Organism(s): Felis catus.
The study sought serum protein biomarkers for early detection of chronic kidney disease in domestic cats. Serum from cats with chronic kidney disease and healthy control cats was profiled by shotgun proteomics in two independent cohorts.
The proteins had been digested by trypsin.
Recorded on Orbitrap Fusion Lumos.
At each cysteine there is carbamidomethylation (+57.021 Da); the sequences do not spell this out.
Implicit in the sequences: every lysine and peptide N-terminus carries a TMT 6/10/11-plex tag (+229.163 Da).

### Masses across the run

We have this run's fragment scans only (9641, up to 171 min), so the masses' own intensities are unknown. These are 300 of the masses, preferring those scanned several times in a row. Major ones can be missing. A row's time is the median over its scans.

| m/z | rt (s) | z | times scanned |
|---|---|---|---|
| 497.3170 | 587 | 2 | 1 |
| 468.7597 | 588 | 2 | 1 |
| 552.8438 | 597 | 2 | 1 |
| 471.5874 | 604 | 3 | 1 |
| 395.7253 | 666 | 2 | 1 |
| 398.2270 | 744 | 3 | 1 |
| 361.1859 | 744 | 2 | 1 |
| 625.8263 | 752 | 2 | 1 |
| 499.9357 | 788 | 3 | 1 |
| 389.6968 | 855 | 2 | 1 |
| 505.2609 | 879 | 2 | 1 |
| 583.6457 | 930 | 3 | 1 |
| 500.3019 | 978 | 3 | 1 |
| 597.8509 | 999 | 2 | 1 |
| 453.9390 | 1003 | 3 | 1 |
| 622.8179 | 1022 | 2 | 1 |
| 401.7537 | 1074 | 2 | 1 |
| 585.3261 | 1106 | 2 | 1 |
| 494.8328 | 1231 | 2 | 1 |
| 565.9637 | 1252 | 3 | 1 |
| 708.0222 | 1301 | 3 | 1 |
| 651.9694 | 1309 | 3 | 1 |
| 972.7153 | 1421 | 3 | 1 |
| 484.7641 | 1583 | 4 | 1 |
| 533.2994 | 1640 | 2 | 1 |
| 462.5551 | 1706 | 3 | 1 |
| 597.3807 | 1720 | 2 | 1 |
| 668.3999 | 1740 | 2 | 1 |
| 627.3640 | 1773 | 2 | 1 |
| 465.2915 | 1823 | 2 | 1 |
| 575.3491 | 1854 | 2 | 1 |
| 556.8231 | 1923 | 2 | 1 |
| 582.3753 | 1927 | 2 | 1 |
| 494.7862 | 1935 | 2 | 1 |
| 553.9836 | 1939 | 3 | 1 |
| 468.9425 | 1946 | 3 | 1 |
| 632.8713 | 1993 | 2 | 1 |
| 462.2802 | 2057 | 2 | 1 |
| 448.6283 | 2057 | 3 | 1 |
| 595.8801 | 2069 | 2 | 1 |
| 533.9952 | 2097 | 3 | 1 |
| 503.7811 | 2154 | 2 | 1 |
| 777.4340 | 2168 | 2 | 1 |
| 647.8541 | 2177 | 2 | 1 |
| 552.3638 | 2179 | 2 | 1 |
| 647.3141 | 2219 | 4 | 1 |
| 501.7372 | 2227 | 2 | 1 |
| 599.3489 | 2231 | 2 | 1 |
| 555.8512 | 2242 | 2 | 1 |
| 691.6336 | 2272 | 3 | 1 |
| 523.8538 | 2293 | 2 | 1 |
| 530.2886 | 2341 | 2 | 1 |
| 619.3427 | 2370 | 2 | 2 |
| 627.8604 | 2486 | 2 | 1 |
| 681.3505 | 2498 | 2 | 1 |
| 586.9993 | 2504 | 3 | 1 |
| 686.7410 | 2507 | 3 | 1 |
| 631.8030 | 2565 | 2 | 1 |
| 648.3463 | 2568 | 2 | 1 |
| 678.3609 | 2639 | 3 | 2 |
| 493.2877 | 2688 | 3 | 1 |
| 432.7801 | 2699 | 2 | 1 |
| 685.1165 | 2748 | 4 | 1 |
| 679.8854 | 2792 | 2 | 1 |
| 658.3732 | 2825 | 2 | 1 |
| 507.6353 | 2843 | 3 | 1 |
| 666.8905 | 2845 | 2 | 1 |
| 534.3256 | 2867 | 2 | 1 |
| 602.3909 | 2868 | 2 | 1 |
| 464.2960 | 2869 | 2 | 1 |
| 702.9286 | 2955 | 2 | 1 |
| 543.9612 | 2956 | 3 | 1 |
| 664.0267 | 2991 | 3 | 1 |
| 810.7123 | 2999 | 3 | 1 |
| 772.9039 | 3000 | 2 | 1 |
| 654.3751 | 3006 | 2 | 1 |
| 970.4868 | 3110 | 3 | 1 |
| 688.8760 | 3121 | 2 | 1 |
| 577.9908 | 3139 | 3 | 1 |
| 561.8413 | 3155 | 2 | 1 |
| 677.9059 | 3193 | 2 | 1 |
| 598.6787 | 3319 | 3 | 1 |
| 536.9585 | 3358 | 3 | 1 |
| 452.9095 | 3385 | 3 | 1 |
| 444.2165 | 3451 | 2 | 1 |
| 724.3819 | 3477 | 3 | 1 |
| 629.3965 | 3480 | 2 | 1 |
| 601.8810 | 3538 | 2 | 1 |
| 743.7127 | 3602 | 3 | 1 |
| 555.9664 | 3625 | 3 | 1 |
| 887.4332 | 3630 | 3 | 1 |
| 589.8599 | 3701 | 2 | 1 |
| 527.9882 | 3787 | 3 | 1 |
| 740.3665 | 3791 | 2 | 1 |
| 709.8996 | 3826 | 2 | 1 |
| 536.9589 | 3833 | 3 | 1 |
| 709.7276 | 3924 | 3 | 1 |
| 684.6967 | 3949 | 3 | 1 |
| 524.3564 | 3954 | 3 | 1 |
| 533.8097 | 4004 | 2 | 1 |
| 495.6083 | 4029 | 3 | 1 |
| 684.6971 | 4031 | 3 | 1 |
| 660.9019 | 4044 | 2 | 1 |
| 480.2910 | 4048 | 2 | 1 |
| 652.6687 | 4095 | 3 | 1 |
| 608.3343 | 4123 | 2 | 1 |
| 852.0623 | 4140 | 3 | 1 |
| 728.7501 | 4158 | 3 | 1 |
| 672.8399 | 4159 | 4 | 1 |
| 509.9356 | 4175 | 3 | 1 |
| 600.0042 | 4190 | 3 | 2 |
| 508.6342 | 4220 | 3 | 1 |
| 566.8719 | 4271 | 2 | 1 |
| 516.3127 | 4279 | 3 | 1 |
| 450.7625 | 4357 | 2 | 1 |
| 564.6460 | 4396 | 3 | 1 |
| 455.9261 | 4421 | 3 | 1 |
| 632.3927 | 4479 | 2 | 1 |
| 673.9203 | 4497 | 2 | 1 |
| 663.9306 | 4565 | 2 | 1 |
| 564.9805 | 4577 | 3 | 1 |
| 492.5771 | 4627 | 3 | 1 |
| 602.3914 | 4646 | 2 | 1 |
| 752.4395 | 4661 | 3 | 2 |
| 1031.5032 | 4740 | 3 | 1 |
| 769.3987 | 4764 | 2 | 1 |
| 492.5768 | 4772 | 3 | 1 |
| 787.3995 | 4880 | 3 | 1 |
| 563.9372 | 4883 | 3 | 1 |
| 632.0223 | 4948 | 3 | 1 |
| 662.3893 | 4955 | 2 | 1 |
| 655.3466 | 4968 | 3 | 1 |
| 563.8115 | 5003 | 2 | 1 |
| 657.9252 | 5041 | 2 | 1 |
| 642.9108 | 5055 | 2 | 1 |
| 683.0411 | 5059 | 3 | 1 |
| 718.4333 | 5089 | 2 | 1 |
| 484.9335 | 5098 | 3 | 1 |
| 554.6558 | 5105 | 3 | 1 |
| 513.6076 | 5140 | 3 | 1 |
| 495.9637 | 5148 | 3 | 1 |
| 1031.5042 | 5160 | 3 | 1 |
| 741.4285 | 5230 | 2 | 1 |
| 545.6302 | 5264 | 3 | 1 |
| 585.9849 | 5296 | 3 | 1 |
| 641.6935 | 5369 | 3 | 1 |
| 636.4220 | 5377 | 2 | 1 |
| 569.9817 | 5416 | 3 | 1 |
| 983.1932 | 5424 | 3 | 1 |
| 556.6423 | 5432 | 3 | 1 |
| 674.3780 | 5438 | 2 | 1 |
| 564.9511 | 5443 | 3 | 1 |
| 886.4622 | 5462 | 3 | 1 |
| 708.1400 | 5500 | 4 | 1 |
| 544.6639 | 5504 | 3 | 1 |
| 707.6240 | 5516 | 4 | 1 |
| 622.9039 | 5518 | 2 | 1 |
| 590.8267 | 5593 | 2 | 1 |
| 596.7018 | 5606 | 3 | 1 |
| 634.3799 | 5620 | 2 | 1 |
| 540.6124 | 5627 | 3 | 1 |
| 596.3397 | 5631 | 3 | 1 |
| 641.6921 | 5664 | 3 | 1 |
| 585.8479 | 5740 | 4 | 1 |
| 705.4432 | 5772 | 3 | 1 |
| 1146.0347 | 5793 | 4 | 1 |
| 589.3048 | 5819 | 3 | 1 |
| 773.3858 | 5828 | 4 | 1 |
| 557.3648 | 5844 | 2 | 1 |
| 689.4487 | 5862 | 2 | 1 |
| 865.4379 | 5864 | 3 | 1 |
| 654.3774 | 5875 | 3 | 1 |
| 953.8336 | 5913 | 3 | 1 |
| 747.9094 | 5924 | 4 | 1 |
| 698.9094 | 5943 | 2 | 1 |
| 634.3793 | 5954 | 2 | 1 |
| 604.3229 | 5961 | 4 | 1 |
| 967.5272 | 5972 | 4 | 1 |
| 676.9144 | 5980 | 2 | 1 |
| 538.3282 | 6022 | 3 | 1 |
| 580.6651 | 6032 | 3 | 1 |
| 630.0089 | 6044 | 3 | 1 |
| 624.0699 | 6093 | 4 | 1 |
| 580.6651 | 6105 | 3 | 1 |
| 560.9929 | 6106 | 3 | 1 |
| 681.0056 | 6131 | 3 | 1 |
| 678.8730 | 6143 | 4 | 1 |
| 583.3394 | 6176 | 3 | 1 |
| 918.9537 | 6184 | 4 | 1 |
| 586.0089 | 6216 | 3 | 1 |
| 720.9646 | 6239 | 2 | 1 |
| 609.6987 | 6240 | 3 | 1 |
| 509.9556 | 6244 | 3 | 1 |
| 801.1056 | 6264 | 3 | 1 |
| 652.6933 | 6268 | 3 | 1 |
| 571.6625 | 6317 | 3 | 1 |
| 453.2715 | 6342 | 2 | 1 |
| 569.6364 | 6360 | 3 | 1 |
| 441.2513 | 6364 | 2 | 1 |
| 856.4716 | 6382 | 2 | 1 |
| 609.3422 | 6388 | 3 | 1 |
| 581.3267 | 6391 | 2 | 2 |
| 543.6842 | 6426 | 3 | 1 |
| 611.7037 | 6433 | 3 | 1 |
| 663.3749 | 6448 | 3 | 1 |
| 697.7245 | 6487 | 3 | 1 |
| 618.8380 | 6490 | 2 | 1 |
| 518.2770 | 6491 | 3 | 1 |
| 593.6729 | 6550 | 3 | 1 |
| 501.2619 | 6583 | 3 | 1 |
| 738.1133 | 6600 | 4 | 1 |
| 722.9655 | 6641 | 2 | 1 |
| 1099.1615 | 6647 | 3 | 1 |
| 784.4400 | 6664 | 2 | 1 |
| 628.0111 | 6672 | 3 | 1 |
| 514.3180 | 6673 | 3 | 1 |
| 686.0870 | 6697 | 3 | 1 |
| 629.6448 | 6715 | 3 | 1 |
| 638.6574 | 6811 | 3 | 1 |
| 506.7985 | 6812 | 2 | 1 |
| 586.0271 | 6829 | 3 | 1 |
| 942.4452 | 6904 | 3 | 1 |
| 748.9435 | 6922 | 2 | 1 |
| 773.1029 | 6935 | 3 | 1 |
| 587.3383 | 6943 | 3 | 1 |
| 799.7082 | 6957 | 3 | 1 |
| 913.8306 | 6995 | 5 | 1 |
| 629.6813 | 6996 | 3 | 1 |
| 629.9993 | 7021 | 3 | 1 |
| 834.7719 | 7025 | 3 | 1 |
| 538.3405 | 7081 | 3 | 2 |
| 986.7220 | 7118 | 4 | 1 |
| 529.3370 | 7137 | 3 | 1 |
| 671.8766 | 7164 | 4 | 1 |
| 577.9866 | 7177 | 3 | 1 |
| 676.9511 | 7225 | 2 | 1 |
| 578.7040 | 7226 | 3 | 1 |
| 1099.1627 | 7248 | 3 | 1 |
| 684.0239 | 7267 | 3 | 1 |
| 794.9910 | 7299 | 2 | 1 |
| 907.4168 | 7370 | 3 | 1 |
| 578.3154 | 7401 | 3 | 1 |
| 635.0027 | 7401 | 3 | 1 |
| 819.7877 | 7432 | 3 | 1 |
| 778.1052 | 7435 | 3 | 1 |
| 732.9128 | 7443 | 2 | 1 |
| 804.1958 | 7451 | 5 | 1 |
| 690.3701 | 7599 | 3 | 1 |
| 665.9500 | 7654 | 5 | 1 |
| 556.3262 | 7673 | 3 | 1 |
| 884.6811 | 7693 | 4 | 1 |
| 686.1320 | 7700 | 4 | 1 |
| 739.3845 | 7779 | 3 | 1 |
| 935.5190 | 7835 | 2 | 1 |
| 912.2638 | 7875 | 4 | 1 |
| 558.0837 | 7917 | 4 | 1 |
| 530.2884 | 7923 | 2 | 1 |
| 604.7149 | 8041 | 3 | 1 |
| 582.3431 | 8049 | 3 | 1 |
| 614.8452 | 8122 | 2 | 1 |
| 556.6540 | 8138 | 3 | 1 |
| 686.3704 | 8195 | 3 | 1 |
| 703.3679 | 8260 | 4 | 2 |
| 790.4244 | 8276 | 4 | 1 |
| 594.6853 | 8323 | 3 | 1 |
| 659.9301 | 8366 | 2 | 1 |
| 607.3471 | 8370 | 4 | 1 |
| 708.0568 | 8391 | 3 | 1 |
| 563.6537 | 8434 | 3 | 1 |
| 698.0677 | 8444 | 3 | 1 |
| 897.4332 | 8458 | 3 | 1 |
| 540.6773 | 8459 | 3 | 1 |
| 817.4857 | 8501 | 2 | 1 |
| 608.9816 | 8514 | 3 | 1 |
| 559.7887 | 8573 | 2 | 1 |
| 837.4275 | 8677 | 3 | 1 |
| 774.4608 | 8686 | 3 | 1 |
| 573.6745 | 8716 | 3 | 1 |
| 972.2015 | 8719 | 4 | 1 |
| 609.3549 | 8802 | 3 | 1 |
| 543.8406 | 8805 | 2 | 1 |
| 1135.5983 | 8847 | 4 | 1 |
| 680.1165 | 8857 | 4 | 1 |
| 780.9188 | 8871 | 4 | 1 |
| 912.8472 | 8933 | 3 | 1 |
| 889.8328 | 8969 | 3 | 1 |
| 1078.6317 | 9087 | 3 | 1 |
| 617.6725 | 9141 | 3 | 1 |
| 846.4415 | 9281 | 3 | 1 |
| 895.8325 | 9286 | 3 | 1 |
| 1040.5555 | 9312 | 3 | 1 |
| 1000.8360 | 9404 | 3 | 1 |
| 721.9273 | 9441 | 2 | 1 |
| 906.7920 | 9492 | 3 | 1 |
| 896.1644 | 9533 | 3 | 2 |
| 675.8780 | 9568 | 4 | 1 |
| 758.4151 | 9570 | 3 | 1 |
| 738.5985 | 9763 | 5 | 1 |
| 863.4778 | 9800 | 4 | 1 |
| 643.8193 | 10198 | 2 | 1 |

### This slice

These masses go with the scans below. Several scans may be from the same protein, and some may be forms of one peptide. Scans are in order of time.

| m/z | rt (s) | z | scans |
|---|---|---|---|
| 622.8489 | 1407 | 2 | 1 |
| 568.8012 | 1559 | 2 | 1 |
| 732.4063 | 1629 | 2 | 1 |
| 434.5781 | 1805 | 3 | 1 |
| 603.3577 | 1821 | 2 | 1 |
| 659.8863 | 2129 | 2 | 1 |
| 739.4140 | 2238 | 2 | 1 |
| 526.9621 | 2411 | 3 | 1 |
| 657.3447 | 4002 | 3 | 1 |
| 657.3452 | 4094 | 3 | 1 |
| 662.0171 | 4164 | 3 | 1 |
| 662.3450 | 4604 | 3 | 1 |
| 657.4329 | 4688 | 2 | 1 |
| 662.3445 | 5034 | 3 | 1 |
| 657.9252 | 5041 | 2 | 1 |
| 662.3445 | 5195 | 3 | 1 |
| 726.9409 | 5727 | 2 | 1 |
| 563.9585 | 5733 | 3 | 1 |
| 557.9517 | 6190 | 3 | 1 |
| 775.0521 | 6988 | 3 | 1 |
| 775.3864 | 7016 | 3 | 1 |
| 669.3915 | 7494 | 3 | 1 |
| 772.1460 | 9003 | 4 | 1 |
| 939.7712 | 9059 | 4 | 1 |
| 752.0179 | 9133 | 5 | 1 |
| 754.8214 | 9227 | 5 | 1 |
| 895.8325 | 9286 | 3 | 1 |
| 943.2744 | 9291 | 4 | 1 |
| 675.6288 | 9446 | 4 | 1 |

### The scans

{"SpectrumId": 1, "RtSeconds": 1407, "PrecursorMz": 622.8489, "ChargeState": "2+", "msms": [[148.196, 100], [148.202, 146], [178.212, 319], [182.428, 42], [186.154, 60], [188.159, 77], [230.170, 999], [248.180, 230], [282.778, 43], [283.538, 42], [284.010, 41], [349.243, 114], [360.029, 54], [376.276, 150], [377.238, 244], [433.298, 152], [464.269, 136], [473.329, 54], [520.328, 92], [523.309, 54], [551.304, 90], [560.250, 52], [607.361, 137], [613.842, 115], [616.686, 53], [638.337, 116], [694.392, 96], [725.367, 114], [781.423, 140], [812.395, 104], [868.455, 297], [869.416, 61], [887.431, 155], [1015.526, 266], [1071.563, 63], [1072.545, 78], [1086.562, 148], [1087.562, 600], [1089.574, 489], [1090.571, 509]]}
Candidates, best first:
* FSSSSSGK (confidence 99%)
Source protein: Ig lambda variable (A0A291NH97)
Marked peaks: 230.17 cleaved tag; 868.46 y7; 377.24 b1; 433.30 y2; 376.28 y1; 781.42 y6; 607.36 y4; 464.27 b2; 638.34 b4; 613.84 parent-H2O²⁺; 349.24 a1; 725.37 b5; 812.40 b6; 694.39 y5; 520.33 y3; 551.30 b3; 869.42 b7; 523.31 a3

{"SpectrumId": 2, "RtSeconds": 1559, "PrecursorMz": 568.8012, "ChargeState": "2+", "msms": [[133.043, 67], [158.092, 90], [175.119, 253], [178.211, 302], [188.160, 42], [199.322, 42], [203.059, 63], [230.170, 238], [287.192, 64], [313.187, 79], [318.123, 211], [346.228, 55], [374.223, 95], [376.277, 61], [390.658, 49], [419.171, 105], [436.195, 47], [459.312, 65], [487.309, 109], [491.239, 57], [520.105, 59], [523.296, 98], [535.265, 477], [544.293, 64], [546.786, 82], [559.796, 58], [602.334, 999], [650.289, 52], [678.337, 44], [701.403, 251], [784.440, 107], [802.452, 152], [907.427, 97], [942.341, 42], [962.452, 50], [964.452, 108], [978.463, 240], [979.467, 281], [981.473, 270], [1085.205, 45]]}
Candidates, best first:
* GSIDVTCR (confidence 99%)
Source protein: Sushi domain-containing protein (CFHR5, A0ABI7W737)
Marked peaks: 602.33 b4; 535.27 y4; 175.12 y1; 701.40 b5; 230.17 cleaved tag; 318.12 y2-NH3; 802.45 b6; 487.31 b3; 784.44 b6-H2O; 419.17 y3-NH3; 374.22 b2; 158.09 y1-NH3; 133.04 immonium C(cam); 459.31 a3; 287.19 b1; 559.80 parent-H2O²⁺; 346.23 a2; 650.29 y5; 436.20 y3

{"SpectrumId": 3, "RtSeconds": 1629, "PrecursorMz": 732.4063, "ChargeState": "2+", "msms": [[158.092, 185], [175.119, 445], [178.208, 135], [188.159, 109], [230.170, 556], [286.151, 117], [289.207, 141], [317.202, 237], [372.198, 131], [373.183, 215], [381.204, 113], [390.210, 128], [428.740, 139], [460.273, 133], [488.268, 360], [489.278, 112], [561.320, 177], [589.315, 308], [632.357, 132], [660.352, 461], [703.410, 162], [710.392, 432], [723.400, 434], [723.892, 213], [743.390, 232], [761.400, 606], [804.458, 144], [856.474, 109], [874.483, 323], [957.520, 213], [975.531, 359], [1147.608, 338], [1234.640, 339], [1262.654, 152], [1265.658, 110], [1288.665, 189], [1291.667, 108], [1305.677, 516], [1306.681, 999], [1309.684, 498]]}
Candidates, best first:
* SGNTATLSISGAR (confidence 99%)
Source protein: Ig lambda variable (A0A291NHB5)
Marked peaks: 761.40 b6; 230.17 cleaved tag; 660.35 b5; 175.12 y1; 723.40 parent-H2O²⁺; 488.27 b3; 1147.61 y12; 874.48 b7; 589.32 b4; 317.20 b1; 743.39 b6-H2O; 373.18 y4-NH3; 723.89 parent-NH3²⁺; 158.09 y1-NH3; 561.32 a4; 703.41 y7; 804.46 y8; 289.21 a1; 460.27 a3; 632.36 a5; 372.20 y4-H2O; 390.21 y4; 286.15 y3-NH3; 856.47 b7-H2O

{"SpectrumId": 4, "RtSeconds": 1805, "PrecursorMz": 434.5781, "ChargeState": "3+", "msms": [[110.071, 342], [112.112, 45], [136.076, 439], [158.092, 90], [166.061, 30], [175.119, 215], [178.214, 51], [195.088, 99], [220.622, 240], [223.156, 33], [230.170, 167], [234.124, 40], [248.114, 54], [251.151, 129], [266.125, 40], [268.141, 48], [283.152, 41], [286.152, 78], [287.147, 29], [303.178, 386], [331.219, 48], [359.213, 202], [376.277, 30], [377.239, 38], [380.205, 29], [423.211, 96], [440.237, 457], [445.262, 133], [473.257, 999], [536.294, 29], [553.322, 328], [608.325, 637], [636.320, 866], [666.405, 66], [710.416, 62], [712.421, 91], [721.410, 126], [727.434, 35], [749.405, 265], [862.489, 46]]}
Candidates, best first:
* ENYLLHGAR (confidence 99%)
Source protein: Sushi domain-containing protein (CFHR5, A0ABI7W737)
Marked peaks: 473.26 b2; 636.32 b3; 608.33 a3; 440.24 y4; 136.08 immonium Y; 303.18 y3; 110.07 immonium H; 553.32 y5; 749.41 b4; 220.62 y4²⁺; 175.12 y1; 359.21 b1; 230.17 cleaved tag; 445.26 a2; 251.15 internal LH; 721.41 a4; 195.09 internal HG; 423.21 y4-NH3; 158.09 y1-NH3; 286.15 y3-NH3; 666.41 y6; 331.22 a1; 862.49 b5; 266.13 internal HGA; 223.16 internal LH-CO; 536.29 y5-NH3

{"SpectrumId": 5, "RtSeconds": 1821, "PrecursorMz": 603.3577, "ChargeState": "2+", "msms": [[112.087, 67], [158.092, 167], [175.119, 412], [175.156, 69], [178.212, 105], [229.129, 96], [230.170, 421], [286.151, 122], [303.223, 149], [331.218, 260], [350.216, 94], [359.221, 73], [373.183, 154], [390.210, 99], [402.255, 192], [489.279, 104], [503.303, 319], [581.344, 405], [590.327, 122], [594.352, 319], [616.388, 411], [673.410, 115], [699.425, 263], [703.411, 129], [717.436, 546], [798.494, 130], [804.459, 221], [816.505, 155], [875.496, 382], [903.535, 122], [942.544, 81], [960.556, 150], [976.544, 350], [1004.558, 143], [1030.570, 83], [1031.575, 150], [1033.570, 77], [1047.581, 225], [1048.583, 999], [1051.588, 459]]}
Relative to scan 3, the neutral mass is about 258.10 Da lighter. Shared peaks include that scan's y1, y4 and y8. Moved by the same mass: scan 3's b4 to 331.22 (b1 here), b5 to 402.26 (b2 here), b6 to 503.30 (b3 here), b7 to 616.39 (b4 here).
Candidates, best first:
* TATLSISGAR (confidence 99%)
Source protein: Ig lambda variable (A0A291NHB5)
Marked peaks: 230.17 cleaved tag; 175.12 y1; 616.39 b4; 875.50 y9; 503.30 b3; 594.35 parent-H2O²⁺; 331.22 b1; 804.46 y8; 402.26 b2; 158.09 y1-NH3; 816.51 b6; 373.18 y4-NH3; 960.56 b8; 303.22 a1; 798.49 b6-H2O; 590.33 y6; 286.15 y3-NH3; 903.54 b7; 390.21 y4; 229.13 y2-NH3; 942.54 b8-H2O; 112.09 immonium R-NH3

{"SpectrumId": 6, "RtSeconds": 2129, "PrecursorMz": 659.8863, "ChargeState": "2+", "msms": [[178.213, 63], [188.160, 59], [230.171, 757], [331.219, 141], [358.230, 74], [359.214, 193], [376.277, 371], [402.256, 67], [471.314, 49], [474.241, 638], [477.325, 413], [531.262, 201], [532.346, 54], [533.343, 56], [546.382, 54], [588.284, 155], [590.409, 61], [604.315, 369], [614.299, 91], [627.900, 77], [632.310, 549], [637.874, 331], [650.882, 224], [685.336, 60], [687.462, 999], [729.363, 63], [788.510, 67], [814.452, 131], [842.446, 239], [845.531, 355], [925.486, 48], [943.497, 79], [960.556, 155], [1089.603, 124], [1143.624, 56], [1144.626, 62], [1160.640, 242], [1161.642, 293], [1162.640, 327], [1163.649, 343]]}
Candidates, best first:
* EDGTPITK (confidence 99%)
Source protein: Ig lambda variable (A0A291NHB5)
Marked peaks: 687.46 y4; 230.17 cleaved tag; 474.24 b2; 632.31 b4; 477.33 y2; 376.28 y1; 604.32 a4; 845.53 y6; 842.45 b6; 650.88 parent-H2O²⁺; 531.26 b3; 359.21 b1; 960.56 y7; 331.22 a1; 814.45 a6; 614.30 b4-H2O; 943.50 b7; 788.51 y5; 729.36 b5; 590.41 y3; 925.49 b7-H2O

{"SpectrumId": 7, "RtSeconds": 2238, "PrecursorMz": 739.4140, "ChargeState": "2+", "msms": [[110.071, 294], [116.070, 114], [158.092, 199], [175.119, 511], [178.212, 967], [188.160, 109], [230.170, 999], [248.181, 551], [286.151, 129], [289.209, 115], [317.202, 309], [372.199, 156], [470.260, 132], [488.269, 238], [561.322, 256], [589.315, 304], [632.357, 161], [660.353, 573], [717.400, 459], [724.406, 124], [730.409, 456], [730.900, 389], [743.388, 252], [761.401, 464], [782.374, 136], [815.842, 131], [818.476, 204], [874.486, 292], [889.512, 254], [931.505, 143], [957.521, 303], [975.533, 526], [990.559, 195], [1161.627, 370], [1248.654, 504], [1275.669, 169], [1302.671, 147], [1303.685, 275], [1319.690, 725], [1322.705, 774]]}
Candidates, best first:
* SGNTATLTISGAR (confidence 99%)
Source protein: a variant or close relative of Ig lambda variable (A0A291NHB5)
Marked peaks: 230.17 cleaved tag; 660.35 b5; 975.53 b8; 175.12 y1; 761.40 b6; 730.41 parent-H2O²⁺; 730.90 parent-NH3²⁺; 1161.63 y12; 317.20 b1; 589.32 b4; 957.52 b8-H2O; 874.49 b7; 561.32 a4; 889.51 y9; 743.39 b6-H2O; 488.27 b3; 818.48 y8; 158.09 y1-NH3; 990.56 y10; 632.36 a5; 372.20 y4-H2O; 470.26 b3-H2O; 286.15 y3-NH3; 289.21 a1

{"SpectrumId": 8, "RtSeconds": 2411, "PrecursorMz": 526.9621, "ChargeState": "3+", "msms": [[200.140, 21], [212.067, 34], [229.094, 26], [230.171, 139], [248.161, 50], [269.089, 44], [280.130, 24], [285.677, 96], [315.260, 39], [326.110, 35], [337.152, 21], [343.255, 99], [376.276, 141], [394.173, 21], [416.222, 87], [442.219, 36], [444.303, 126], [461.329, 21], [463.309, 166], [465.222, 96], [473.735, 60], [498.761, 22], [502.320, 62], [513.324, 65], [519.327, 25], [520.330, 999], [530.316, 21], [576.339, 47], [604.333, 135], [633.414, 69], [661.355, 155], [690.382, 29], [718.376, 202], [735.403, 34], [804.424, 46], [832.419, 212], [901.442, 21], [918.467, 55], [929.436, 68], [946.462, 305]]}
Candidates, best first:
* ITCGGNNIGSK (confidence 99%)
Source protein: a variant or close relative of Ig lambda variable (A0A291NHB5)
Marked peaks: 520.33 y3; 946.46 b7; 832.42 b6; 718.38 b5; 463.31 y2; 661.36 b4; 376.28 y1; 230.17 cleaved tag; 604.33 b3; 444.30 b2; 343.26 b1; 633.41 y4; 929.44 b7-NH3; 502.32 y3-H2O; 918.47 a7; 576.34 a3; 804.42 a6; 315.26 a1; 690.38 a5; 229.09 internal NN

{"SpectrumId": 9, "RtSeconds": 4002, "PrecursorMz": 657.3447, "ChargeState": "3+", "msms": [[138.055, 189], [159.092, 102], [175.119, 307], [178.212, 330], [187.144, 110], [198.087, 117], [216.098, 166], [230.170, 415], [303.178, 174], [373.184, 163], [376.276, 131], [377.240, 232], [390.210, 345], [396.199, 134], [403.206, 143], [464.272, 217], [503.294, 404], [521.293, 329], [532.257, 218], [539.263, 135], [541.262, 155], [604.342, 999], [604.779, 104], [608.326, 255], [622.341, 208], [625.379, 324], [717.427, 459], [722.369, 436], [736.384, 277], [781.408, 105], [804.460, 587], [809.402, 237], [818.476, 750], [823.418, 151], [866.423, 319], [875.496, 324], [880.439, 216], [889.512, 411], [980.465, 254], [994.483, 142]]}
Compared with scan 3, this peptide measures about 506.21 Da heavier. The peaks in common include that scan's y1, y4 and y8. Shifted by that mass: that scan's b1 to 823.42 (b6 here), b3 to 994.48 (b8 here).
Candidates, best first:
* FSGTNSGNTATLSISGAR (confidence 99%)
Source protein: Ig lambda variable (A0A291NHB5)
Marked peaks: 804.46 y8; 230.17 cleaved tag; 503.29 y5; 390.21 y4; 521.29 b3; 875.50 y9; 175.12 y1; 736.38 b5; 377.24 b1; 464.27 b2; 880.44 b7; 622.34 b4; 303.18 y3; 216.10 internal SGA; 373.18 y4-NH3; 823.42 b6; 994.48 b8; 198.09 internal SGA-H2O

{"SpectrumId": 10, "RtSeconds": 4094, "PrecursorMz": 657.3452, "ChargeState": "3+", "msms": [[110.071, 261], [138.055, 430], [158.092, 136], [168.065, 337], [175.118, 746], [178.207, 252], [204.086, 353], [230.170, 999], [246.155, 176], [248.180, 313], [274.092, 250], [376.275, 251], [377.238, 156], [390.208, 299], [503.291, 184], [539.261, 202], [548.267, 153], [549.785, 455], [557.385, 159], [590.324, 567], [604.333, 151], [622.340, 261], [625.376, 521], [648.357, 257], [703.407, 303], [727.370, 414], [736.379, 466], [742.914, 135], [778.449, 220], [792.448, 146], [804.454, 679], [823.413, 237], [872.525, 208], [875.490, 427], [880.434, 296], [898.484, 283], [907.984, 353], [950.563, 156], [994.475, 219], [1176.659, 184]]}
Same precursor as scan 9, but 2 min later. Recurring here: that scan's b6, b7, b8, y1, y4, y5, y8 and y9.
Candidates, best first:
* FSGTNSGNTATLSISGAR (confidence 99%)
Source protein: Ig lambda variable (A0A291NHB5)
Marked peaks: 230.17 cleaved tag; 175.12 y1; 804.45 y8; 590.32 y6; 736.38 b5; 875.49 y9; 703.41 y7; 390.21 y4; 880.43 b7; 622.34 b4; 823.41 b6; 994.48 b8; 503.29 y5; 246.16 y2; 377.24 b1; 604.33 b4-H2O; 158.09 y1-NH3

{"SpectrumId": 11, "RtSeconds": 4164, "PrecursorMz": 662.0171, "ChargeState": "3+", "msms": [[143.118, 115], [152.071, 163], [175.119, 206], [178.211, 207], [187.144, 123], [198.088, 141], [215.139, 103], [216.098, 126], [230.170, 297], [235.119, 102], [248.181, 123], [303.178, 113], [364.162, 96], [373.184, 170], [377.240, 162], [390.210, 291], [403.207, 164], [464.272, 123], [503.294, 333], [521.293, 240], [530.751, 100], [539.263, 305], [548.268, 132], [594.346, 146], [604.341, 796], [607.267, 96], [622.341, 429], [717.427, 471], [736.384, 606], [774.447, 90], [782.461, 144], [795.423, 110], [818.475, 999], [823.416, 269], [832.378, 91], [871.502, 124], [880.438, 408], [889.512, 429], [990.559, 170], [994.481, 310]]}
Relative to scan 7, the neutral mass is about 506.22 Da heavier. Recurring here: that scan's y1, y8, y9 and y10. Moved by the same mass: that scan's b1 to 823.42 (b6 here), b3 to 994.48 (b8 here).
Candidates, best first:
* FSGTNSGNTATLTISGAR (confidence 99%)
Source protein: a variant or close relative of Ig lambda variable (A0A291NHB5)
Marked peaks: 818.48 y8; 604.34 y6; 736.38 b5; 717.43 y7; 889.51 y9; 622.34 b4; 880.44 b7; 503.29 y5; 994.48 b8; 230.17 cleaved tag; 390.21 y4; 823.42 b6; 521.29 b3; 175.12 y1; 990.56 y10; 373.18 y4-NH3; 377.24 b1; 594.35 a4; 198.09 internal TN-H2O; 216.10 internal TN; 871.50 y9-H2O; 187.14 internal TL-CO; 464.27 b2; 303.18 y3; 795.42 a6; 215.14 internal TL

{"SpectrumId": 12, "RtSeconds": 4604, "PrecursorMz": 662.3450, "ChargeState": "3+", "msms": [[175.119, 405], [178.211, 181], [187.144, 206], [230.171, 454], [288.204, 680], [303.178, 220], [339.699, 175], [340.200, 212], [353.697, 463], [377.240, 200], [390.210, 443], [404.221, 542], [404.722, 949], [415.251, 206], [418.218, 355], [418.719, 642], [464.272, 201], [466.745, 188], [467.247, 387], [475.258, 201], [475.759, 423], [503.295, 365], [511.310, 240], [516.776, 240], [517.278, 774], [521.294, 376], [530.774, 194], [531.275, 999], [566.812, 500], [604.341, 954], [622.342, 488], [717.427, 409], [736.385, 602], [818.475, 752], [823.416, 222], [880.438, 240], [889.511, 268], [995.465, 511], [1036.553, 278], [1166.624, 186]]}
Compared with scan 11, the neutral mass is about 0.98 Da heavier. Recurring here: scan 11's y1, y3, y4, y5, y6, y7, y8 and y9. Moved by the same mass: scan 11's b8 to 995.47.
Candidates, best first:
* FSGTNSGN[+0.9840]TATLTISGAR (confidence 99%)
Source protein: a variant or close relative of Ig lambda variable (A0A291NHB5)
Marked peaks: 604.34 y6; 818.48 y8; 736.39 b5; 995.47 b8; 622.34 b4; 230.17 cleaved tag; 390.21 y4; 717.43 y7; 175.12 y1; 521.29 b3; 503.30 y5; 889.51 y9; 880.44 b7; 823.42 b6; 303.18 y3; 464.27 b2; 377.24 b1

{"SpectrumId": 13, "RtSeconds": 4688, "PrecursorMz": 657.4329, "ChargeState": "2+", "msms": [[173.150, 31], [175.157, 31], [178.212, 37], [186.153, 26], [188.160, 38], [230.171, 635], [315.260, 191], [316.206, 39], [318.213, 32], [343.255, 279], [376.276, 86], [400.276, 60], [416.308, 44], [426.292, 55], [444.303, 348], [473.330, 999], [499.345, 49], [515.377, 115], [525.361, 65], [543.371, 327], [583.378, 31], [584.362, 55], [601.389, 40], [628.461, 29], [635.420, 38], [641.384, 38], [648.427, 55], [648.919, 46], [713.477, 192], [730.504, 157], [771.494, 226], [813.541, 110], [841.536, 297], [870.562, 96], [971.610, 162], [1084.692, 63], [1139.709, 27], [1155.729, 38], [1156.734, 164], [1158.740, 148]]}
Candidates, best first:
* LTVLGQPK (confidence 99%)
Source protein: Ig lambda variable (A0A291NHB5)
Marked peaks: 473.33 y2; 230.17 cleaved tag; 444.30 b2; 543.37 b3; 841.54 b6; 343.26 b1; 771.49 y5; 713.48 b5; 315.26 a1; 971.61 y7; 515.38 a3; 813.54 a6; 870.56 y6; 376.28 y1; 525.36 b3-H2O; 426.29 b2-H2O; 584.36 y3-NH3; 648.43 parent-H2O²⁺; 648.92 parent-NH3²⁺; 416.31 a2; 601.39 y3; 641.38 y4-NH3; 583.38 y3-H2O

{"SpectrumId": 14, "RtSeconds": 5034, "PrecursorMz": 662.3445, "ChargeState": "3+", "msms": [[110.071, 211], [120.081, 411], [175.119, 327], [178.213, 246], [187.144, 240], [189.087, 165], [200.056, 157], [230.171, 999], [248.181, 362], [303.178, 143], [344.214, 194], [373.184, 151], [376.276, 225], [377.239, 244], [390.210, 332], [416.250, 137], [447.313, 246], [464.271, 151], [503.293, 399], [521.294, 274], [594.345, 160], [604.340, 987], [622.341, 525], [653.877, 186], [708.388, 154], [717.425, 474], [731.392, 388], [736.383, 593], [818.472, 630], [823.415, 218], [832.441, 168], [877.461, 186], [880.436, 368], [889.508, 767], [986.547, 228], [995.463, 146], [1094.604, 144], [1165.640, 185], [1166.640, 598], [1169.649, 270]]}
The same precursor as scan 12, but 7 min later. Recurring here: scan 12's y1, y3, y4, y5, y6, y7, y8 and y9.
Candidates, best first:
* FSGTNSGN[+0.9840]TATLTISGAR (confidence 98%)
Source protein: a variant or close relative of Ig lambda variable (A0A291NHB5)
Marked peaks: 230.17 cleaved tag; 604.34 y6; 889.51 y9; 818.47 y8; 736.38 b5; 622.34 b4; 717.43 y7; 120.08 immonium F; 503.29 y5; 880.44 b7; 390.21 y4; 175.12 y1; 521.29 b3; 377.24 b1; 823.42 b6; 594.35 a4; 708.39 a5; 373.18 y4-NH3; 464.27 b2; 995.46 b8; 303.18 y3

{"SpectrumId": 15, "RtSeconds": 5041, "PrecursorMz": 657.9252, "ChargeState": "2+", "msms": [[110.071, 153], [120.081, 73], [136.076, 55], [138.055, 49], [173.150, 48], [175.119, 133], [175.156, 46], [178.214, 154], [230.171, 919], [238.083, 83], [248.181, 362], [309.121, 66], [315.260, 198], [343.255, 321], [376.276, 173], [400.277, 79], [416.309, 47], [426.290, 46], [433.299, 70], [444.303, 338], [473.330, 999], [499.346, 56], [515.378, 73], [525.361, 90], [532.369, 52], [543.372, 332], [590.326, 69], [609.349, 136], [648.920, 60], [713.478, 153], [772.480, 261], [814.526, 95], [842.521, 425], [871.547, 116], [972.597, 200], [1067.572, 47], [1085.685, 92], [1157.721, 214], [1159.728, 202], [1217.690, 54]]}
Against scan 13, the neutral mass is about 0.98 Da heavier. The peaks in common include scan 13's b1, b2, b3, b5, y1 and y2. Moved by the same mass: scan 13's b6 to 842.52, y5 to 772.48, y6 to 871.55, y7 to 972.60.
Candidates, best first:
* LTVLGQ[+0.9840]PK (confidence 99%)
Source protein: Ig lambda variable (A0A291NHB5)
Marked peaks: 473.33 y2; 230.17 cleaved tag; 842.52 b6; 444.30 b2; 543.37 b3; 343.26 b1; 772.48 y5; 972.60 y7; 315.26 a1; 376.28 y1; 713.48 b5; 871.55 y6; 814.53 a6; 525.36 b3-H2O; 515.38 a3; 648.92 parent-H2O²⁺; 416.31 a2; 426.29 b2-H2O

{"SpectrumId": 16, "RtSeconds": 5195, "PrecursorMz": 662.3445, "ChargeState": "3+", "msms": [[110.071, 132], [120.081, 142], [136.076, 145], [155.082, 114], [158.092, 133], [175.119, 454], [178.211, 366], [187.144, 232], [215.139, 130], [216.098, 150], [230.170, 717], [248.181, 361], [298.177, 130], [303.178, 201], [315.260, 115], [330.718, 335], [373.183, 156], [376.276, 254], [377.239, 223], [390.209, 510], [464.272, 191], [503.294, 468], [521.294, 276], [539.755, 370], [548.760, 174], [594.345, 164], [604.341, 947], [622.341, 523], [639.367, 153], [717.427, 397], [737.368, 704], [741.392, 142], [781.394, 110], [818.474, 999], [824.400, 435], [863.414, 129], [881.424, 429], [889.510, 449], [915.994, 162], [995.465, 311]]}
Same precursor as scan 14, but 3 min later. A modification may sit on another residue here, which would move the fragments between the two sites. Shared peaks include that scan's y1, y3, y4, y5, y6, y7, y8 and y9.
Candidates, best first:
* FSGTN[+0.9840]SGNTATLTISGAR (confidence 99%)
Source protein: a variant or close relative of Ig lambda variable (A0A291NHB5)
Marked peaks: 818.47 y8; 604.34 y6; 230.17 cleaved tag; 737.37 b5; 622.34 b4; 390.21 y4; 503.29 y5; 175.12 y1; 889.51 y9; 824.40 b6; 881.42 b7; 717.43 y7; 995.47 b8; 521.29 b3; 187.14 internal TL-CO; 377.24 b1; 303.18 y3; 464.27 b2; 594.35 a4; 373.18 y4-NH3; 216.10 internal NT; 120.08 immonium F; 158.09 y1-NH3; 215.14 internal TL; 863.41 b7-H2O

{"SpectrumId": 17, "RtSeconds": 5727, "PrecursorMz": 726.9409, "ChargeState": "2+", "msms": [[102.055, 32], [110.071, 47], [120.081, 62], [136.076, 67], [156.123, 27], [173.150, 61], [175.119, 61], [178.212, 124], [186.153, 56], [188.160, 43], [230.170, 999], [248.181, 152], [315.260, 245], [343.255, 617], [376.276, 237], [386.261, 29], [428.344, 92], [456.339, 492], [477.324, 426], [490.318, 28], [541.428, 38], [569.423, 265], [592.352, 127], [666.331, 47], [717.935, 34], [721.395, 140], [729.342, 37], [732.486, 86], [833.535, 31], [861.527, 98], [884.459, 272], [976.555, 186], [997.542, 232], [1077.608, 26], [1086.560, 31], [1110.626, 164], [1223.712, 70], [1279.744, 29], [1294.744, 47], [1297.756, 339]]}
Candidates, best first:
* LIIYEDTK (confidence 99%)
Source protein: Ig lambda variable (A0A291NHB5)
Marked peaks: 230.17 cleaved tag; 343.26 b1; 456.34 b2; 477.32 y2; 884.46 y5; 569.42 b3; 315.26 a1; 376.28 y1; 997.54 y6; 976.56 b6; 1110.63 y7; 721.40 y4; 592.35 y3; 861.53 b5; 428.34 a2; 732.49 b4; 136.08 immonium Y; 541.43 a3; 717.94 parent-H2O²⁺; 102.06 immonium E; 833.54 a5; 1077.61 b7

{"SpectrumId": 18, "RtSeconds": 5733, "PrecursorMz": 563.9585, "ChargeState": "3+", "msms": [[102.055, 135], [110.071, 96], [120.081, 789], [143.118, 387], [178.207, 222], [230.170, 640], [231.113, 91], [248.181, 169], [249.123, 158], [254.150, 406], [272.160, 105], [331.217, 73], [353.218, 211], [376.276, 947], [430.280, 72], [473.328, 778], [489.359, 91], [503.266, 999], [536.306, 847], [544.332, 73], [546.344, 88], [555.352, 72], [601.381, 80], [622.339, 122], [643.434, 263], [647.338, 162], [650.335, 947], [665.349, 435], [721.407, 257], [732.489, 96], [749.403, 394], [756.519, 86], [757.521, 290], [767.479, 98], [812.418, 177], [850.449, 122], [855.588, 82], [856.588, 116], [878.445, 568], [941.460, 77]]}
Candidates, best first:
* TGDFVEFECK (confidence 99%)
Source protein: Sushi domain-containing protein (CFHR5, A0ABI7W737)
Marked peaks: 503.27 b3; 650.34 b4; 376.28 y1; 536.31 y2; 120.08 immonium F; 230.17 cleaved tag; 878.45 b6; 665.35 y3; 749.40 b5; 721.41 a5; 812.42 y4; 647.34 y3-H2O; 102.06 immonium E; 622.34 a4; 850.45 a6; 941.46 y5; 331.22 b1

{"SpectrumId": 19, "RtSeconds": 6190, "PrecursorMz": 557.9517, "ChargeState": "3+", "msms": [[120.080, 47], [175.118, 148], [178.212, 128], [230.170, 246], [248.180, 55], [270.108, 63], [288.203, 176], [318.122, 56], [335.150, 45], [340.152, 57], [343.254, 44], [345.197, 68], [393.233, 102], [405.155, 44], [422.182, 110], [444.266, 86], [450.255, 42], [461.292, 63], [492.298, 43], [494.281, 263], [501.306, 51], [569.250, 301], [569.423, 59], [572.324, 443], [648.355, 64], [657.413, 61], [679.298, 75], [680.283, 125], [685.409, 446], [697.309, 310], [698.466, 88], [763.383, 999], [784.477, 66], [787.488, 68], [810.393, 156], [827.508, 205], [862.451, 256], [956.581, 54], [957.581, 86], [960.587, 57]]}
Candidates, best first:
* YTPGDVLQFSCR (confidence 99%)
Source protein: Sushi domain-containing protein (CFHR5, A0ABI7W737)
Marked peaks: 763.38 b5; 697.31 y5; 569.25 y4; 494.28 b2; 862.45 b6; 230.17 cleaved tag; 810.39 y6; 175.12 y1; 680.28 y5-NH3; 422.18 y3; 393.23 b1; 679.30 y5-H2O; 648.36 b4; 270.11 internal PGD; 340.15 y5-H2O²⁺; 318.12 y2-NH3; 120.08 immonium F; 335.15 y2; 405.16 y3-NH3

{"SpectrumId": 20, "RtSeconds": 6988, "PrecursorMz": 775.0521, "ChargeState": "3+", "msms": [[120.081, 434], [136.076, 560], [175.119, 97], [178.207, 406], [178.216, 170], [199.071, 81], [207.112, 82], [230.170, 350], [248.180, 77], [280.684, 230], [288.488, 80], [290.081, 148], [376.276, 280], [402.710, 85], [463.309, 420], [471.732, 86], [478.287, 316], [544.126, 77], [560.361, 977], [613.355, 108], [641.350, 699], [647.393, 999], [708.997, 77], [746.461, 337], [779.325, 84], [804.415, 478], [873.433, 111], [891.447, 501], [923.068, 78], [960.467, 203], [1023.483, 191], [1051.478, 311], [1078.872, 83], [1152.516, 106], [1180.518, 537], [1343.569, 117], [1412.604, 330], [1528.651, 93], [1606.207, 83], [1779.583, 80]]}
Candidates, best first:
* TFYYSCEYSFVSPSK (confidence 99%)
Source protein: Sushi domain-containing protein (CFHR5, A0ABI7W737)
Marked peaks: 647.39 y4; 560.36 y3; 641.35 b3; 136.08 immonium Y; 1180.52 b7; 891.45 b5; 804.42 b4; 120.08 immonium F; 463.31 y2; 230.17 cleaved tag; 746.46 y5; 1412.60 b9-H2O; 478.29 b2; 1051.48 b6; 376.28 y1; 280.68 y3²⁺; 1023.48 a6; 290.08 internal CE; 873.43 b5-H2O; 613.36 a3

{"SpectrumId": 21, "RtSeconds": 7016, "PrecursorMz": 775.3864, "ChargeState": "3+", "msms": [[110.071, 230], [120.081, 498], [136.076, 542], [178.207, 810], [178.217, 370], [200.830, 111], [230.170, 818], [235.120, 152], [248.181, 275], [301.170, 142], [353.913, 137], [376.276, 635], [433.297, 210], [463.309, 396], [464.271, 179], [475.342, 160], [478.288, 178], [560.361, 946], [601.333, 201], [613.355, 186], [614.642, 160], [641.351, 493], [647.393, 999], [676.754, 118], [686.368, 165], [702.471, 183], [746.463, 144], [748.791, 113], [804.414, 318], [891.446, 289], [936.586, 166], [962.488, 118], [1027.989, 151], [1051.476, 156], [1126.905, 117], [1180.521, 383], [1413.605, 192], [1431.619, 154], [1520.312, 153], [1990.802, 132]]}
Candidates, best first:
* TFYYSCEYSFVSPSK isolated at M+1 (confidence 99%)
Source protein: Sushi domain-containing protein (CFHR5, A0ABI7W737)
Marked peaks: 647.39 y4; 560.36 y3; 230.17 cleaved tag; 376.28 y1; 136.08 immonium Y; 120.08 immonium F; 641.35 b3; 463.31 y2; 1180.52 b7; 804.41 b4; 891.45 b5; 613.36 a3; 478.29 b2; 1051.48 b6; 746.46 y5

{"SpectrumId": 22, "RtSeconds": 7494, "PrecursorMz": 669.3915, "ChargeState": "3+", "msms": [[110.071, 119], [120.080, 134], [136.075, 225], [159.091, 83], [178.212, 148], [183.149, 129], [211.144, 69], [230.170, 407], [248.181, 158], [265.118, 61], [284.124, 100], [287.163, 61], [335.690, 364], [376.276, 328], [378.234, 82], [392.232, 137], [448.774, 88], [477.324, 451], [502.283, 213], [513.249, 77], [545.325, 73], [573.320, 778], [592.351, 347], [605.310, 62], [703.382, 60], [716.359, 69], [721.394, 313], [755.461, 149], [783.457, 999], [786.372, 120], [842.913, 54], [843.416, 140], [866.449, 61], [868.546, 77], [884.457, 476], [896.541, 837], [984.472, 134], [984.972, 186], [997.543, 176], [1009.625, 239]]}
Relative to scan 17, the neutral mass is about 553.29 Da heavier. The peaks in common include that scan's y1, y2, y3, y4, y5 and y6. Shifted by that mass: that scan's b1 to 896.54 (b7 here), b2 to 1009.63 (b8 here).
Candidates, best first:
* SGQAPLLIIYEDTK (confidence 99%)
Source protein: Ig lambda variable (A0A291NHB5)
Marked peaks: 783.46 b6; 896.54 b7; 573.32 b4; 884.46 y5; 477.32 y2; 230.17 cleaved tag; 592.35 y3; 376.28 y1; 721.39 y4; 1009.63 b8; 136.08 immonium Y; 502.28 b3; 997.54 y6; 755.46 a6; 183.15 internal PL-CO; 868.55 a7; 545.33 a4; 211.14 internal PL; 866.45 y5-H2O; 703.38 y4-H2O

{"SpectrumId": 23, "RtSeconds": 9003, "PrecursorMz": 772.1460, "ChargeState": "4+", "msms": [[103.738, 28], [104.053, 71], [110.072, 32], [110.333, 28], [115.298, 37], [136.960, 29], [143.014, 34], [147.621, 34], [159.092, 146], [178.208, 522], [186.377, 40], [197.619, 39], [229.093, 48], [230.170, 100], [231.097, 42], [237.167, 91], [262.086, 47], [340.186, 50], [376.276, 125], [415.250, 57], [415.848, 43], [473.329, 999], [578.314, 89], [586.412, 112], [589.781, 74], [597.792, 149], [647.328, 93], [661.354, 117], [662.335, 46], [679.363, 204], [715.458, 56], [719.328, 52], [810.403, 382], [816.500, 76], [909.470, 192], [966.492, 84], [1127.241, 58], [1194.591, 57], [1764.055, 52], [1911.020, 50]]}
Candidates, best first:
* NAYTMVGNNVITCIDGMWTELPK (confidence 99%)
Source protein: Sushi domain-containing protein (CFHR5, A0ABI7W737)
Marked peaks: 473.33 y2; 810.40 b5; 679.36 b4; 909.47 b6; 159.09 immonium W; 376.28 y1; 661.35 b4-H2O; 586.41 y3; 230.17 cleaved tag; 237.17 y2²⁺; 578.31 b3; 966.49 b7; 816.50 y5; 104.05 immonium M; 415.25 b2; 715.46 y4; 340.19 internal ELP; 229.09 internal NN; 262.09 internal TC; 662.34 b4-NH3; 231.10 internal TE

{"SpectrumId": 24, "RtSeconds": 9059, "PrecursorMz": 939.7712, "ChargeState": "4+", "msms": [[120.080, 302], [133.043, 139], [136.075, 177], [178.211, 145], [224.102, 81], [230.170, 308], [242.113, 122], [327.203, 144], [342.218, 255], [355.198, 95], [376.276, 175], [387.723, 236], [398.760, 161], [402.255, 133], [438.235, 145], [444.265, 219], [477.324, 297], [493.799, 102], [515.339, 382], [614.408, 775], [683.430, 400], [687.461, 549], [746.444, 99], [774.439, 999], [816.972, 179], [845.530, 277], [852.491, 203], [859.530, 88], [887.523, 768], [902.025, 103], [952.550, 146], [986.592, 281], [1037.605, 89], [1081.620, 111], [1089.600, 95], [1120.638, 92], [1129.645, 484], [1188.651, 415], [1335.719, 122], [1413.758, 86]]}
Relative to scan 6, this peptide measures about 2437.30 Da heavier. Recurring here: scan 6's y1, y2, y4 and y6.
Candidates, best first:
* ATLVCLVSDFYPSGLTVAWKEDGTPITK (confidence 99%)
Source protein: Ig lambda variable (A0A291NHB5)
Marked peaks: 774.44 b5; 614.41 b4; 887.52 b6; 687.46 y4; 1129.65 y17²⁺; 1188.65 b9; 515.34 b3; 230.17 cleaved tag; 120.08 immonium F; 477.32 y2; 986.59 b7; 845.53 y6; 852.49 y11²⁺; 816.97 y10²⁺; 136.08 immonium Y; 376.28 y1; 952.55 y13²⁺; 133.04 immonium C(cam); 402.26 b2; 1335.72 b10; 242.11 internal PSG; 902.03 y12²⁺; 746.44 a5; 355.20 internal PSGL; 1089.60 y8; 1120.64 y17-H2O²⁺; 1037.61 y15²⁺; 859.53 a6; 224.10 internal PSG-H2O

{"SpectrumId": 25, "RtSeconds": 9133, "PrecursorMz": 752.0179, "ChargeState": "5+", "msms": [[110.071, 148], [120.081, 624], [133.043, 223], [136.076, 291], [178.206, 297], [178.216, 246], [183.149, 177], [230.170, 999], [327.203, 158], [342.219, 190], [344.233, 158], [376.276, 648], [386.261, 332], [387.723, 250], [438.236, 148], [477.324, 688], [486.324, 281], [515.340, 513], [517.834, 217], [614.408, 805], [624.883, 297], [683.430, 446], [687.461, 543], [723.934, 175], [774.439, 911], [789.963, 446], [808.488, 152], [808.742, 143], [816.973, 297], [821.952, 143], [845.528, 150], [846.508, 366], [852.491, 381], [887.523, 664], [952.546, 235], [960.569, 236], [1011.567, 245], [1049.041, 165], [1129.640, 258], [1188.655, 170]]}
Same neutral mass as scan 24, at another charge. The peaks in common include scan 24's y1, y2, y4, y6, y10²⁺, y11²⁺, y13²⁺ and y17²⁺.
Candidates, best first:
* ATLVCLVSDFYPSGLTVAWKEDGTPITK (confidence 99%)
Source protein: Ig lambda variable (A0A291NHB5)
Marked peaks: 230.17 cleaved tag; 774.44 b5; 614.41 b4; 477.32 y2; 887.52 b6; 376.28 y1; 120.08 immonium F; 687.46 y4; 515.34 b3; 852.49 y11²⁺; 816.97 y10²⁺; 136.08 immonium Y; 1129.64 y17²⁺; 952.55 y13²⁺; 133.04 immonium C(cam); 723.93 y9²⁺; 1188.66 b9; 344.23 y4²⁺; 845.53 y6

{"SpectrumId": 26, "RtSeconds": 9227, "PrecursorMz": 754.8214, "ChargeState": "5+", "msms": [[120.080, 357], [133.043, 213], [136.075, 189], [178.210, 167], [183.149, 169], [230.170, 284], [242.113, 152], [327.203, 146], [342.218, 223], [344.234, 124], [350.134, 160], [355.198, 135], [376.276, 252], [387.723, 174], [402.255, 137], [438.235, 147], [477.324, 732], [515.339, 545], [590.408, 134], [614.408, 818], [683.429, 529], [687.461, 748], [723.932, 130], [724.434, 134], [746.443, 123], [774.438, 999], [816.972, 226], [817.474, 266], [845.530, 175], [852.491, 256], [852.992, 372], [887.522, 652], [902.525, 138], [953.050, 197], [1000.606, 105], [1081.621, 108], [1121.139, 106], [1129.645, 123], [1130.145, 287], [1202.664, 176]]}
Against scan 6, the neutral mass is about 2451.31 Da heavier. The peaks in common include scan 6's y1, y2, y3, y4 and y6.
Candidates, best first:
* ATLVCLISDFYPSGLTVAWKEDGTPITK (confidence 99%)
Source protein: a variant or close relative of Ig lambda variable (A0A291NHB5)
Marked peaks: 774.44 b5; 614.41 b4; 687.46 y4; 477.32 y2; 887.52 b6; 515.34 b3; 852.99 y11²⁺ iso1; 120.08 immonium F; 1130.15 y17²⁺ iso1; 230.17 cleaved tag; 817.47 y10²⁺ iso1; 852.49 y11²⁺; 376.28 y1; 816.97 y10²⁺; 133.04 immonium C(cam); 136.08 immonium Y; 1202.66 b9; 845.53 y6; 350.13 internal SDF; 242.11 internal PSG; 402.26 b2; 355.20 internal PSGL; 724.43 y9²⁺ iso1; 590.41 y3; 723.93 y9²⁺; 344.23 y4²⁺; 746.44 a5; 1129.65 y17²⁺; 1121.14 y17-NH3²⁺; 1000.61 b7

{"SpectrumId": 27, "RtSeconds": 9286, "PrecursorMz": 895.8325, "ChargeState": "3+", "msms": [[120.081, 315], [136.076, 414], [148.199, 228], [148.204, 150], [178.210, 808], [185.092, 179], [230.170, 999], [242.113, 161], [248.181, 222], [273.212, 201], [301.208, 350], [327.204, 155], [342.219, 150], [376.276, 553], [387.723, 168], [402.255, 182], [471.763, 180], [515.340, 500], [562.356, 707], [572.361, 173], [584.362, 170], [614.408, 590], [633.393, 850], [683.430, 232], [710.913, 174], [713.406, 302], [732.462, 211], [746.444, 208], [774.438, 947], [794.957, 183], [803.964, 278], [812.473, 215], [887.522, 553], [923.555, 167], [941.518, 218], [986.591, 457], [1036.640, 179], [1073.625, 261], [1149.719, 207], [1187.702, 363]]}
Relative to scan 25, the neutral mass is about 1070.58 Da lighter. Recurring here: that scan's b3, b4, b5, b6 and y1.
Candidates, best first:
* ATLVCLVSDFYPSGLTVAWK (confidence 99%)
Source protein: Ig lambda variable (A0A291NHB5)
Marked peaks: 230.17 cleaved tag; 774.44 b5; 633.39 y3; 562.36 y2; 614.41 b4; 376.28 y1; 887.52 b6; 515.34 b3; 986.59 b7; 136.08 immonium Y; 1187.70 y9; 301.21 b1; 120.08 immonium F; 1073.63 b8; 732.46 y4; 746.44 a5; 273.21 a1; 402.26 b2; 185.09 internal PS; 242.11 internal PSG

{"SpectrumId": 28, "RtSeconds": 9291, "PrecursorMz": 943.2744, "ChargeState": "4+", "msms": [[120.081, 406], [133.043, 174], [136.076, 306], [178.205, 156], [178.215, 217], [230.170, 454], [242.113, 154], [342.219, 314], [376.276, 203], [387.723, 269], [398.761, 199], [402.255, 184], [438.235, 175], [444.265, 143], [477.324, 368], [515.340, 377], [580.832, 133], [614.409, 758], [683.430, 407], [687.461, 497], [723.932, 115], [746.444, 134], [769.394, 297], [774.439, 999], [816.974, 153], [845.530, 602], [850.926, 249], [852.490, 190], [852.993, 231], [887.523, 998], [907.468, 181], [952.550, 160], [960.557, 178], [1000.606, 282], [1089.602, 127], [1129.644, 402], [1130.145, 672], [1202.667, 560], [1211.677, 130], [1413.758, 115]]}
Same neutral mass as scan 26, in a different charge state. The peaks in common include that scan's y1, y2, y4, y6, y9²⁺, y10²⁺, y11²⁺ and y17²⁺.
Candidates, best first:
* ATLVCLISDFYPSGLTVAWKEDGTPITK (confidence 99%)
Source protein: a variant or close relative of Ig lambda variable (A0A291NHB5)
Marked peaks: 774.44 b5; 887.52 b6; 614.41 b4; 1130.15 y17²⁺ iso1; 845.53 y6; 1202.67 b9; 687.46 y4; 230.17 cleaved tag; 120.08 immonium F; 1129.64 y17²⁺; 515.34 b3; 477.32 y2; 136.08 immonium Y; 1000.61 b7; 852.99 y11²⁺ iso1; 376.28 y1; 852.49 y11²⁺; 402.26 b2; 960.56 y7; 133.04 immonium C(cam); 952.55 y13²⁺; 242.11 internal PSG; 816.97 y10²⁺; 746.44 a5; 1089.60 y8; 723.93 y9²⁺

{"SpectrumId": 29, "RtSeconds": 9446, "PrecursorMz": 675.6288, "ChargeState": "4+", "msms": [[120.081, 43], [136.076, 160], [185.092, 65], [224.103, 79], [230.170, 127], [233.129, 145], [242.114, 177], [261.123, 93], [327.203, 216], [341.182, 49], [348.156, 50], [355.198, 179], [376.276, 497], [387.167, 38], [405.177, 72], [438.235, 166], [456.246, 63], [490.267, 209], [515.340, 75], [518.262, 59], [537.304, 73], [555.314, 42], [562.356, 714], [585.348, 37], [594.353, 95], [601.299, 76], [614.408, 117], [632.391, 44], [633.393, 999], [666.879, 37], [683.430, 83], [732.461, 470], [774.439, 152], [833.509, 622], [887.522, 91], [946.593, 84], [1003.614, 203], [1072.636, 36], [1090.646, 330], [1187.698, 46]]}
Relative to scan 28, the neutral mass is about 1070.58 Da lighter. Shared peaks include that scan's b3, b4, b5, b6 and y1. Shifted by that mass, divided by the ion's charge: scan 28's y17²⁺ to 594.35 (y9²⁺ here).
Candidates, best first:
* ATLVCLISDFYPSGLTVAWK (confidence 99%)
Source protein: a variant or close relative of Ig lambda variable (A0A291NHB5)
Marked peaks: 633.39 y3; 562.36 y2; 833.51 y5; 376.28 y1; 732.46 y4; 1090.65 y8; 1003.61 y7; 355.20 internal PSGL; 242.11 internal PSG; 136.08 immonium Y; 774.44 b5; 233.13 internal YP-CO; 230.17 cleaved tag; 614.41 b4; 594.35 y9²⁺; 261.12 internal YP; 887.52 b6; 946.59 y6; 224.10 internal PSG-H2O; 515.34 b3; 405.18 internal YPSG; 185.09 internal PS; 456.25 internal PSGLT; 348.16 internal YPS; 1187.70 y9; 120.08 immonium F; 555.31 internal PSGLTV; 666.88 y10-H2O²⁺; 585.35 y9-H2O²⁺; 1072.64 y8-H2O

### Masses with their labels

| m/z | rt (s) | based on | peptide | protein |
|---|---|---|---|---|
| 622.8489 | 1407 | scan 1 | FSSSSSGK | Ig lambda variable (A0A291NH97) |
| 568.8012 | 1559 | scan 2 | GSIDVTCR | CFHR5 |
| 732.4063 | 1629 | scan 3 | SGNTATLSISGAR | Ig lambda variable (A0A291NHB5) |
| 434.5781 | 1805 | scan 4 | ENYLLHGAR | CFHR5 |
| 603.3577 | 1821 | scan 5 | TATLSISGAR | Ig lambda variable (A0A291NHB5) |
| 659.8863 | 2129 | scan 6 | EDGTPITK | Ig lambda variable (A0A291NHB5) |
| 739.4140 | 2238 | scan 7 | SGNTATLTISGAR | a variant or close relative of Ig lambda variable (A0A291NHB5) |
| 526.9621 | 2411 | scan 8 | ITCGGNNIGSK | a variant or close relative of Ig lambda variable (A0A291NHB5) |
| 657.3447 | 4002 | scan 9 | FSGTNSGNTATLSISGAR | Ig lambda variable (A0A291NHB5) |
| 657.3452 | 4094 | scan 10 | FSGTNSGNTATLSISGAR | Ig lambda variable (A0A291NHB5) |
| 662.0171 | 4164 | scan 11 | FSGTNSGNTATLTISGAR | a variant or close relative of Ig lambda variable (A0A291NHB5) |
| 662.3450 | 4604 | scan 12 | FSGTNSGN[+0.9840]TATLTISGAR | a variant or close relative of Ig lambda variable (A0A291NHB5) |
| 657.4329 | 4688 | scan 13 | LTVLGQPK | Ig lambda variable (A0A291NHB5) |
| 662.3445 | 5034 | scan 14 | FSGTNSGN[+0.9840]TATLTISGAR | a variant or close relative of Ig lambda variable (A0A291NHB5) |
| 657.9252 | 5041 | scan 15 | LTVLGQ[+0.9840]PK | Ig lambda variable (A0A291NHB5) |
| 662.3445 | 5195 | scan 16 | FSGTN[+0.9840]SGNTATLTISGAR | a variant or close relative of Ig lambda variable (A0A291NHB5) |
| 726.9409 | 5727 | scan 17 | LIIYEDTK | Ig lambda variable (A0A291NHB5) |
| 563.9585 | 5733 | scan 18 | TGDFVEFECK | CFHR5 |
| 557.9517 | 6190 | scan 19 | YTPGDVLQFSCR | CFHR5 |
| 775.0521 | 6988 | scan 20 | TFYYSCEYSFVSPSK | CFHR5 |
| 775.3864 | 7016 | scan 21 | TFYYSCEYSFVSPSK isolated at M+1 | CFHR5 |
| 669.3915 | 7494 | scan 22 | SGQAPLLIIYEDTK | Ig lambda variable (A0A291NHB5) |
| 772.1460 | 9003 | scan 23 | NAYTMVGNNVITCIDGMWTELPK | CFHR5 |
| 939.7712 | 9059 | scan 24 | ATLVCLVSDFYPSGLTVAWKEDGTPITK | Ig lambda variable (A0A291NHB5) |
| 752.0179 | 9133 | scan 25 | ATLVCLVSDFYPSGLTVAWKEDGTPITK | Ig lambda variable (A0A291NHB5) |
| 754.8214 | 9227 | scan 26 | ATLVCLISDFYPSGLTVAWKEDGTPITK | a variant or close relative of Ig lambda variable (A0A291NHB5) |
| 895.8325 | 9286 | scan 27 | ATLVCLVSDFYPSGLTVAWK | Ig lambda variable (A0A291NHB5) |
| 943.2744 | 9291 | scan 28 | ATLVCLISDFYPSGLTVAWKEDGTPITK | a variant or close relative of Ig lambda variable (A0A291NHB5) |
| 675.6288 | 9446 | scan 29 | ATLVCLISDFYPSGLTVAWK | a variant or close relative of Ig lambda variable (A0A291NHB5) |

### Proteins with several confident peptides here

- Scans 2, 4, 18, 19, 20, 21 and 23: 6 peptides of Sushi domain-containing protein (CFHR5, A0ABI7W737). These scans cover residues 50-64, 165-176, 299-321, 419-427, 486-493 and 533-542 of its 569 residues.
- Scans 3, 5, 6, 7, 8, 9, 10, 11, 12, 13, 14, 15, 16, 17, 22, 24, 25, 26, 27, 28 and 29: 14 peptides of Ig lambda variable (A0A291NHB5) or of its close relatives.